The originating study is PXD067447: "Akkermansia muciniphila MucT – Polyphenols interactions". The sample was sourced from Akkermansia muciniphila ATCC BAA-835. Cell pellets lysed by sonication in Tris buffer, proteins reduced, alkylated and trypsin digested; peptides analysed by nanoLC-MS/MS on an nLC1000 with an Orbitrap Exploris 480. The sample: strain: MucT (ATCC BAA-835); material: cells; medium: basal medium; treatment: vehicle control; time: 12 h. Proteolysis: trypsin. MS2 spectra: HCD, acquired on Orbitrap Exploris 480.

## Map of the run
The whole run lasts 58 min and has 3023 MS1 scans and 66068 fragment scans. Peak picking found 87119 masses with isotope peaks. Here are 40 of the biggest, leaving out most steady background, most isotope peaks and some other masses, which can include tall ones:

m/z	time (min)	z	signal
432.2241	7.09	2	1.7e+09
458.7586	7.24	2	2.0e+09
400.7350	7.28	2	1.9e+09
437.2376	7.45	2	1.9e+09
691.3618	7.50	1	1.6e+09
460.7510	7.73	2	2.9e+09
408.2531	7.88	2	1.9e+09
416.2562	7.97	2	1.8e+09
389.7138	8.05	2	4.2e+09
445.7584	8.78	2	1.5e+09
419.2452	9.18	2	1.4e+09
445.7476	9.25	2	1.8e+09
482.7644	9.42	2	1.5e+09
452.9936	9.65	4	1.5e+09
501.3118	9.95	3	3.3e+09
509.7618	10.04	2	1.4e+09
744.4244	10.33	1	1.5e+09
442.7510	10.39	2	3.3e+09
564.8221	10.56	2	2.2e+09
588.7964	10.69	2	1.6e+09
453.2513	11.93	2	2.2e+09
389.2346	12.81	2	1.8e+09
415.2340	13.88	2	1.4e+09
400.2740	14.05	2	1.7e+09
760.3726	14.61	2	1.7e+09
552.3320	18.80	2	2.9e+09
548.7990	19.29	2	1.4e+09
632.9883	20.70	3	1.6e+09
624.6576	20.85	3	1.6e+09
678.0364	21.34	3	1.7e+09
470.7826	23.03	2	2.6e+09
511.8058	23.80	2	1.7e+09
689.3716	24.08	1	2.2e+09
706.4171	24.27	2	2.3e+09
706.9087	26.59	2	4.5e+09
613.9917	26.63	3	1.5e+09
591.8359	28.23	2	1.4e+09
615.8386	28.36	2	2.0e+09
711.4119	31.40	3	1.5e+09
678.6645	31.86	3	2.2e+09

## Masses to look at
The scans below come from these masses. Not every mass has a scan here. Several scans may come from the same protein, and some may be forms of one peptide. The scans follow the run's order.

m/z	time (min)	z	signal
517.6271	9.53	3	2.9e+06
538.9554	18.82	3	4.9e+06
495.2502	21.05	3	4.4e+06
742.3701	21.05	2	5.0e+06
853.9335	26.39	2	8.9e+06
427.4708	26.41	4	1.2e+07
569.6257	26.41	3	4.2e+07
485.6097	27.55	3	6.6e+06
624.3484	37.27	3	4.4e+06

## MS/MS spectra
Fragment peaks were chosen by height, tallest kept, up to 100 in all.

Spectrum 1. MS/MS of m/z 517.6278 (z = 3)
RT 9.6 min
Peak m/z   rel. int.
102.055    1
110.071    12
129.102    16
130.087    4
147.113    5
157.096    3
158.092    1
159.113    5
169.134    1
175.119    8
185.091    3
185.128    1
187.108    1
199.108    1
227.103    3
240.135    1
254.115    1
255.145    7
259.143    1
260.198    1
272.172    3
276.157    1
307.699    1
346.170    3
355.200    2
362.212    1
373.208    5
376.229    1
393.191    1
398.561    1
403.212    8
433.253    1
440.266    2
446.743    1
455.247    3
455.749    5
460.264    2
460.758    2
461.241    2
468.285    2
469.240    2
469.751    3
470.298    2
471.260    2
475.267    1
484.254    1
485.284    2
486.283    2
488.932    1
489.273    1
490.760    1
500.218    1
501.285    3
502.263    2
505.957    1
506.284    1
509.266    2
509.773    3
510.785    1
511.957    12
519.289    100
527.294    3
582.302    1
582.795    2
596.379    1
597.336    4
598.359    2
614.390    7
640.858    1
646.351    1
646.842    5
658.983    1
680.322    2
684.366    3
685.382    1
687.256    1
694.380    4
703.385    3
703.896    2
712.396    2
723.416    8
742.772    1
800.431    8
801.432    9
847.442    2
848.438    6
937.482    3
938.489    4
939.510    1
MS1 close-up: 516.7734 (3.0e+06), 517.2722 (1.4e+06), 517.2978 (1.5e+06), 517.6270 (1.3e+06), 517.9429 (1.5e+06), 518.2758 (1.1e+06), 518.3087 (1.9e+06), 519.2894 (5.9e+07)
Plausible peptides:
  LRSQLSDHPEKLK (prob. 0.99)
From: Acyl-CoA synthetase (AMP-forming)/AMP-acid ligase II-like protein (Amuc_2161, B2UPU0)
Identified fragments: 147.113 (y1+), 260.198 (y2+), 614.390 (y5+), 307.699 (y5++), 376.229 (y6++), 485.284 (b4+), 598.359 (b5+), 800.431 (b7+), 937.482 (b8+), 469.240 (b8++), 582.302 (b10++), 646.351 (b11++), 129.102 (y1-H2O+), 130.087 (y1-NH3+), 596.379 (y5-H2O+), 509.266 (b9-NH3++), 694.380 (b12-NH3++), 511.957 (prec-NH3+++), 102.055 (Imm-E), 110.071 (Imm-H), 801.432 (b7+ isotope)

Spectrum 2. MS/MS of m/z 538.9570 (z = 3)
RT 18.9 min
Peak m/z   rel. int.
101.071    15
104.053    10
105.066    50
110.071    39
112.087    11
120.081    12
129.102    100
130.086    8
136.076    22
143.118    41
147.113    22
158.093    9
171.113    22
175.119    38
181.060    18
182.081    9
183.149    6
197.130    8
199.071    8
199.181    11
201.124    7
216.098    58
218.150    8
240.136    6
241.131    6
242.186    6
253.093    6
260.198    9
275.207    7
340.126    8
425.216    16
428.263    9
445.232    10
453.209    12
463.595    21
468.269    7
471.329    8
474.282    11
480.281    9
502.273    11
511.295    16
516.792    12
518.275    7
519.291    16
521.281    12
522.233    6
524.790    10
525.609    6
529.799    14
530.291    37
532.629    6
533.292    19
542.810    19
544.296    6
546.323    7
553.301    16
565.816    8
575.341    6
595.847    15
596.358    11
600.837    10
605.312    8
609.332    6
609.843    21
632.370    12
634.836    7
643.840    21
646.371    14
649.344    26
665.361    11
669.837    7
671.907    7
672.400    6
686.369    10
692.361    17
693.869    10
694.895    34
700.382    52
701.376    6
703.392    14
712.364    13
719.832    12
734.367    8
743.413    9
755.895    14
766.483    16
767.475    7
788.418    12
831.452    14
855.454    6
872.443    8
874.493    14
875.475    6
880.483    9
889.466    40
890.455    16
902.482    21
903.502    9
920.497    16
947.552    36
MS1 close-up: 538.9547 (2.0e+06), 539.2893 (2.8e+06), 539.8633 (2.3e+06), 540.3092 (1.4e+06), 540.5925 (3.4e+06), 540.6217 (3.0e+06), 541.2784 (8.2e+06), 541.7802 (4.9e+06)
Plausible peptides:
  SQLSDHPEKLKGIY (prob. 0.90)
From: Acyl-CoA synthetase (AMP-forming)/AMP-acid ligase II-like protein (Amuc_2161, B2UPU0)
Identified fragments: 182.081 (y1+), 480.281 (y4+), 947.552 (y8+), 474.282 (y8++), 542.810 (y9++), 643.840 (y11++), 700.382 (y12++), 216.098 (b2+), 634.836 (y11-H2O++), 755.895 (y13-NH3++), 199.071 (b2-NH3+), 101.071 (Imm-Q), 110.071 (Imm-H), 136.076 (Imm-Y)

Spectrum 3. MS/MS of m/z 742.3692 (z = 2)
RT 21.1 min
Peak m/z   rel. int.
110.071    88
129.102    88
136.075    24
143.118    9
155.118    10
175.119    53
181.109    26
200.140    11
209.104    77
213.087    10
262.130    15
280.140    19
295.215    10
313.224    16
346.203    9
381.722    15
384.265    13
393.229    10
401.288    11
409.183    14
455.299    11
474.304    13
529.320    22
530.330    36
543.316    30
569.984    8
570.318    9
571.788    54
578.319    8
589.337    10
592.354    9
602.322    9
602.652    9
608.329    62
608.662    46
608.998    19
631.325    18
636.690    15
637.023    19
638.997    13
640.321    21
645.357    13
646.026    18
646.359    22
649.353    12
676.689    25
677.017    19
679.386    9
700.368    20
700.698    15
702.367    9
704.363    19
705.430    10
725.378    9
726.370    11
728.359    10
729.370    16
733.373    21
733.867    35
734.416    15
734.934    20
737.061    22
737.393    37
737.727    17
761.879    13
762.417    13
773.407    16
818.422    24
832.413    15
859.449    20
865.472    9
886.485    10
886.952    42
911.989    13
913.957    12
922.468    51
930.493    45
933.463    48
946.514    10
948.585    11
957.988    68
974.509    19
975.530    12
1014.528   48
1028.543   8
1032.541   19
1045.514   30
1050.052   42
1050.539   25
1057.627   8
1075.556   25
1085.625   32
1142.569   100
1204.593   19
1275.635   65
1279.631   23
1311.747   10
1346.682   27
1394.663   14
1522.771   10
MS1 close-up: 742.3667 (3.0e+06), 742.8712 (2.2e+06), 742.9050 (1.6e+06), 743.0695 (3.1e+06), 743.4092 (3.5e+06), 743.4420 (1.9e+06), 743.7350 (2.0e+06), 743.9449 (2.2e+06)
Plausible peptides:
  HAAETGQMEQLIR (prob. 0.99)
From: Mannose-6-phosphate isomerase (Amuc_1245, B2URI5)
Identified fragments: 175.119 (y1+), 401.288 (y3+), 974.509 (y8+), 1075.556 (y9+), 1204.593 (y10+), 1275.635 (y11+), 1346.682 (y12+), 209.104 (b2+), 280.140 (b3+), 409.183 (b4+), 262.130 (b3-H2O+), 181.109 (a2+), 110.071 (Imm-H)
Probable second peptide in the scan: KAIAAHLKDHPDADVDELIR, charge 3, m/z 743.07; its peaks: 200.140 (b2+), 313.224 (b3+), 455.299 (b5+), 530.330 (y4+), 592.354 (b6+), 645.357 (y5+), 859.449 (y7+), 930.493 (y8+), 1045.514 (y9+), 1085.625 (b10+), 1142.569 (y10+), 1279.631 (y11+), 1394.663 (y12+)

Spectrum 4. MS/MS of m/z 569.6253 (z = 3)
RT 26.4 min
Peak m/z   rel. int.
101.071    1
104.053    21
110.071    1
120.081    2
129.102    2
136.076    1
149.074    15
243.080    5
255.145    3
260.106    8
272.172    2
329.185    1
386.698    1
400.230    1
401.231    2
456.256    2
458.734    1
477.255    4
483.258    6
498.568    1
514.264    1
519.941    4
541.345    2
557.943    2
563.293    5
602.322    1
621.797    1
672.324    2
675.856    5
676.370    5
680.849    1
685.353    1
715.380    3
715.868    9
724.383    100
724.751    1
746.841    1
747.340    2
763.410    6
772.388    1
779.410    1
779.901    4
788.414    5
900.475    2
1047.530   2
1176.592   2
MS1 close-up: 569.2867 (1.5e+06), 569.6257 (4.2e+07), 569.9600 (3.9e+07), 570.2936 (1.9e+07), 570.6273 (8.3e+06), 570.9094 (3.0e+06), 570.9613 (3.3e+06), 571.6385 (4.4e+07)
Plausible peptides:
  MQPFRFHSIYQPR (prob. 0.70)
  MQPFRFHSLYQPR (prob. 0.25)
From: Mannose-6-phosphate isomerase (Amuc_1245, B2URI5)
Identified fragments under the best match: 272.172 (y2+), 400.230 (y3+), 563.293 (y4+), 763.410 (y6+), 900.475 (y7+), 1047.530 (y8+), 602.322 (y9++), 675.856 (y10++), 724.383 (y11++), 483.258 (y11+++), 788.414 (y12++), 260.106 (b2+), 255.145 (y2-NH3+), 715.380 (y11-H2O++), 715.868 (y11-NH3++), 779.410 (y12-H2O++), 779.901 (y12-NH3++), 243.080 (b2-NH3+), 401.231 (PFR internal), 685.353 (PFRFH internal), 772.388 (PFRFHS internal), 101.071 (Imm-Q), 104.053 (Imm-M), 110.071 (Imm-H), 120.081 (Imm-F), 136.076 (Imm-Y)

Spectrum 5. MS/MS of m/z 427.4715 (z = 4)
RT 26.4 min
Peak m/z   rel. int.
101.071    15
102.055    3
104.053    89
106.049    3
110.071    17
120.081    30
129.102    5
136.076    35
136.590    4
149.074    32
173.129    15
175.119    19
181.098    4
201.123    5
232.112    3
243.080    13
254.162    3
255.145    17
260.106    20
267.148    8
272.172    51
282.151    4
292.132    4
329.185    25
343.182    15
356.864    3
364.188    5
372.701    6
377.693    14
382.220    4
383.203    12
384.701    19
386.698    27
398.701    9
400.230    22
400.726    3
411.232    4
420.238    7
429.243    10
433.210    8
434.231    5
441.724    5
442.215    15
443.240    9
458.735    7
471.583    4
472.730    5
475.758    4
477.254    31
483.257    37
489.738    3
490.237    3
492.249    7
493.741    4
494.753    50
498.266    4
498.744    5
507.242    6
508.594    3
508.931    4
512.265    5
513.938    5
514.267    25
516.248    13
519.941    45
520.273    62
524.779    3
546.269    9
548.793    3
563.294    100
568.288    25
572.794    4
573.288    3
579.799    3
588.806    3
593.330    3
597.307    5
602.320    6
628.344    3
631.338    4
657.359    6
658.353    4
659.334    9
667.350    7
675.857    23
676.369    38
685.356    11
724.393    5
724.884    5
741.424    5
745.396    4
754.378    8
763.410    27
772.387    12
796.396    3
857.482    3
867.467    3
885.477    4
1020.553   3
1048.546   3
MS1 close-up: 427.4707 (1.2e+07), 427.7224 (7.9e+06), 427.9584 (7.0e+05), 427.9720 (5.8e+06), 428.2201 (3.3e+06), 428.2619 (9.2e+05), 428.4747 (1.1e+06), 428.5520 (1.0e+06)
Plausible peptides:
  MQPFRFHSIYQPR (prob. 0.70)
  MQPFRFHSLYQPR (prob. 0.25)
From: Mannose-6-phosphate isomerase (Amuc_1245, B2URI5)
Identified fragments under the best match: 175.119 (y1+), 272.172 (y2+), 136.590 (y2++), 400.230 (y3+), 563.294 (y4+), 282.151 (y4++), 763.410 (y6+), 602.320 (y9++), 675.857 (y10++), 483.257 (y11+++), 260.106 (b2+), 472.730 (b7++), 516.248 (b8++), 572.794 (b9++), 254.162 (y2-H2O+), 255.145 (y2-NH3+), 382.220 (y3-H2O+), 383.203 (y3-NH3+), 546.269 (y4-NH3+), 745.396 (y6-H2O+), 667.350 (y10-NH3++), 243.080 (b2-NH3+), 507.242 (b8-H2O++), 232.112 (a2+), 173.129 (SI-CO internal), 201.123 (SI internal), 292.132 (YQ internal), 364.188 (SIY internal), 492.249 (SIYQ internal), 685.356 (PFRFH internal), 772.387 (PFRFHS internal), 101.071 (Imm-Q), 104.053 (Imm-M), 110.071 (Imm-H), 120.081 (Imm-F), 136.076 (Imm-Y)

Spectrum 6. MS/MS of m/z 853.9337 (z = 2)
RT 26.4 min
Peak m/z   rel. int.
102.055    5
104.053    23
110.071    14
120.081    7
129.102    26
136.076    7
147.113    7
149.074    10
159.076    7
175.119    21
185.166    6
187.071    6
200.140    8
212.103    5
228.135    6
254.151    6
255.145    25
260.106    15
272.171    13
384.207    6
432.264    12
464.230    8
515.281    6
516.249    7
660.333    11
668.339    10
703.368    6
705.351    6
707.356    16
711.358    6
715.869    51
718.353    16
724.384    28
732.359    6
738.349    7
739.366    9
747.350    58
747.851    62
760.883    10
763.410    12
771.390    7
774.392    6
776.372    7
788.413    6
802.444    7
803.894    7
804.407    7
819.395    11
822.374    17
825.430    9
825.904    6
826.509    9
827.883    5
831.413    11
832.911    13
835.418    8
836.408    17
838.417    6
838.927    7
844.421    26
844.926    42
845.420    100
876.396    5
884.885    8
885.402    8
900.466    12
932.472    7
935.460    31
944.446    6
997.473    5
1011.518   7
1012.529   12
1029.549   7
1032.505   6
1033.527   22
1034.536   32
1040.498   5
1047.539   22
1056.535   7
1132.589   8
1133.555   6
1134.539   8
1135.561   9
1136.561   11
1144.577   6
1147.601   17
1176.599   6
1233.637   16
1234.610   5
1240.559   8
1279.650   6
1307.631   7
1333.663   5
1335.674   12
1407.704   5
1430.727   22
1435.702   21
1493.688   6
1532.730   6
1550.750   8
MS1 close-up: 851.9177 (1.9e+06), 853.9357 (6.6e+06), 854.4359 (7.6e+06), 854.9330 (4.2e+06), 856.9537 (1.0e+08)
Plausible peptides:
  MQPFRFHSIYQPR (prob. 0.70)
  MQPFRFHSLYQPR (prob. 0.25)
From: Mannose-6-phosphate isomerase (Amuc_1245, B2URI5)
Identified fragments under the best match: 175.119 (y1+), 272.171 (y2+), 763.410 (y6+), 900.466 (y7+), 1047.539 (y8+), 724.384 (y11++), 788.413 (y12++), 260.106 (b2+), 660.333 (b5+), 944.446 (b7+), 516.249 (b8++), 1144.577 (b9+), 1307.631 (b10+), 1435.702 (b11+), 718.353 (b11++), 1532.730 (b12+), 255.145 (y2-NH3+), 1333.663 (y10-NH3+), 1430.727 (y11-NH3+), 715.869 (y11-NH3++), 1279.650 (a10+), 1407.704 (a11+), 844.926 (prec-H2O++), 845.420 (prec-NH3++), 104.053 (Imm-M), 110.071 (Imm-H), 120.081 (Imm-F), 136.076 (Imm-Y)
Probable second peptide in the scan: GEGQGMLVLDKDMSAR, charge 2, m/z 853.91; its peaks: 187.071 (b2+), 464.230 (y4+), 707.356 (y6+), 822.374 (y7+), 935.460 (y8+), 1034.536 (y9+), 1335.674 (y12+)

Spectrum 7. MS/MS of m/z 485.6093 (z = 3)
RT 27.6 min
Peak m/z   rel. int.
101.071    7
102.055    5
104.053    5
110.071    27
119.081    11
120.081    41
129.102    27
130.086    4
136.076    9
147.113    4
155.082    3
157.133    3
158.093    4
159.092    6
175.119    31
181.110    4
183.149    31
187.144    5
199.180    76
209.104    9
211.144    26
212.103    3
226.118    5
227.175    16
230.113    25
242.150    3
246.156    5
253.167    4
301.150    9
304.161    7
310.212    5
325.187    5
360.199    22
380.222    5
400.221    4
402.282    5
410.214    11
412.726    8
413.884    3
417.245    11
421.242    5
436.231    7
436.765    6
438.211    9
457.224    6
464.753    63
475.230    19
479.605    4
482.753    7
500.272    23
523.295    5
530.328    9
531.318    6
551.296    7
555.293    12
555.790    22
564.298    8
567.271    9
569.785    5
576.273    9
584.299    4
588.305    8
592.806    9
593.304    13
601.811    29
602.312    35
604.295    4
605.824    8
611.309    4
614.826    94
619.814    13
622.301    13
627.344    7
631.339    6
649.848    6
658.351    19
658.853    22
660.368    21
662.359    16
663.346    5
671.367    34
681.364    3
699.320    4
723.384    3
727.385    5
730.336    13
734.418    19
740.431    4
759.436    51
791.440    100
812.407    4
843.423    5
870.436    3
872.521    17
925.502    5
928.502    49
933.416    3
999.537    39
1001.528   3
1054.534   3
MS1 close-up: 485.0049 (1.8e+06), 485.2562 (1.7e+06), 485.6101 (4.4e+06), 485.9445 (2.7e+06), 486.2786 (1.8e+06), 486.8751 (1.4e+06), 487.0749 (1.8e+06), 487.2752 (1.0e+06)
Plausible peptides:
  LLTQAHGGFLLER (prob. 0.99)
From: Acyl-CoA synthetase (AMP-forming)/AMP-acid ligase II-like protein (Amuc_2161, B2UPU0)
Identified fragments: 175.119 (y1+), 304.161 (y2+), 417.245 (y3+), 530.328 (y4+), 734.418 (y6+), 791.440 (y7+), 928.502 (y8+), 464.753 (y8++), 999.537 (y9+), 500.272 (y9++), 564.298 (y10++), 614.826 (y11++), 671.367 (y12++), 227.175 (b2+), 158.093 (y1-NH3+), 400.221 (y3-NH3+), 660.368 (y5-NH3+), 555.293 (y10-H2O++), 555.790 (y10-NH3++), 605.824 (y11-H2O++), 662.359 (y12-H2O++), 310.212 (b3-H2O+), 199.180 (a2+), 479.605 (prec-H2O+++), 181.110 (AH-CO internal), 209.104 (AH internal), 212.103 (TQ-H2O internal), 230.113 (TQ internal), 301.150 (TQA internal), 438.211 (TQAH internal), 101.071 (Imm-Q), 102.055 (Imm-E), 110.071 (Imm-H), 120.081 (Imm-F)

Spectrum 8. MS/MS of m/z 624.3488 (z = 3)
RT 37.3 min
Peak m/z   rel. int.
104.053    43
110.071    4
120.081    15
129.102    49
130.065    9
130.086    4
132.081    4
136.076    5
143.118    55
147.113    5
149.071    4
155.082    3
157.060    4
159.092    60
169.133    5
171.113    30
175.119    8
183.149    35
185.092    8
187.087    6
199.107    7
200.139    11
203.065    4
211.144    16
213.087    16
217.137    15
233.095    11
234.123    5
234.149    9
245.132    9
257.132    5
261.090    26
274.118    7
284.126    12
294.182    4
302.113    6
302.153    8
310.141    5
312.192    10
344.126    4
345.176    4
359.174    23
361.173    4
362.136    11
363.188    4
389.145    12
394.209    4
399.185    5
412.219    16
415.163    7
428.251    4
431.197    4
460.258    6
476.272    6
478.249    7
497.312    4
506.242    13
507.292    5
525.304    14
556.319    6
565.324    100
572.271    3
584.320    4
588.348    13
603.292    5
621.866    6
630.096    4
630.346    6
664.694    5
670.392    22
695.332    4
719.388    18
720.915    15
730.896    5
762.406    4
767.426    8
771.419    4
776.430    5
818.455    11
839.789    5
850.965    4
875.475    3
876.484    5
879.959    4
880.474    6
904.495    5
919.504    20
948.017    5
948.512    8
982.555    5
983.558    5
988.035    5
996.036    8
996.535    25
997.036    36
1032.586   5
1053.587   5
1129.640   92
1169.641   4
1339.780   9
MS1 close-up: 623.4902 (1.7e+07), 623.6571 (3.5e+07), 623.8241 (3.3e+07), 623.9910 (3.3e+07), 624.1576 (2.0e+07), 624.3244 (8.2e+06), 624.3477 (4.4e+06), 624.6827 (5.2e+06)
Plausible peptides:
  AVMETPIPLTVMGKLDR (prob. 0.90)
From: Acyl-CoA synthetase (AMP-forming)/AMP-acid ligase II-like protein (Amuc_2161, B2UPU0)
Identified fragments: 175.119 (y1+), 588.348 (y5+), 719.388 (y6+), 818.455 (y7+), 919.504 (y8+), 460.258 (y8++), 1032.586 (y9+), 1129.640 (y10+), 565.324 (y10++), 621.866 (y11++), 1339.780 (y12+), 670.392 (y12++), 720.915 (y13++), 850.965 (y15++), 171.113 (b2+), 302.153 (b3+), 431.197 (b4+), 556.319 (y10-H2O++), 776.430 (y14-H2O++), 143.118 (a2+), 294.182 (TPI-H2O internal), 312.192 (TPI internal), 344.126 (MET-H2O internal), 362.136 (MET internal), 104.053 (Imm-M)

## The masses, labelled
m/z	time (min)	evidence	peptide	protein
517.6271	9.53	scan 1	LRSQLSDHPEKLK	Acyl-CoA synthetase (AMP-forming)/AMP-acid ligase II-like protein (B2UPU0)
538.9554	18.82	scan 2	SQLSDHPEKLKGIY	Acyl-CoA synthetase (AMP-forming)/AMP-acid ligase II-like protein (B2UPU0)
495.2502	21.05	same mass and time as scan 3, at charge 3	HAAETGQMEQLIR	Mannose-6-phosphate isomerase (B2URI5)
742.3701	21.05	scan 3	HAAETGQMEQLIR	Mannose-6-phosphate isomerase (B2URI5)
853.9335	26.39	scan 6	MQPFRFHSIYQPR (I or L uncertain)	Mannose-6-phosphate isomerase (B2URI5)
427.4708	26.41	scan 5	MQPFRFHSIYQPR (I or L uncertain)	Mannose-6-phosphate isomerase (B2URI5)
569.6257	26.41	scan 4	MQPFRFHSIYQPR (I or L uncertain)	Mannose-6-phosphate isomerase (B2URI5)
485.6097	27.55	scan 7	LLTQAHGGFLLER	Acyl-CoA synthetase (AMP-forming)/AMP-acid ligase II-like protein (B2UPU0)
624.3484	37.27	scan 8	AVMETPIPLTVMGKLDR	Acyl-CoA synthetase (AMP-forming)/AMP-acid ligase II-like protein (B2UPU0)

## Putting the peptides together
- Scans 1, 2, 7 and 8: 4 peptides of Acyl-CoA synthetase (AMP-forming)/AMP-acid ligase II-like protein (Amuc_2161, B2UPU0). These scans cover residues 234-246, 342-358 and 361-376 of its 376 residues.
- Scans 3, 4, 5 and 6: 2 peptides of Mannose-6-phosphate isomerase (Amuc_1245, B2URI5). These scans cover residues 1-13 and 145-157 of its 306 residues.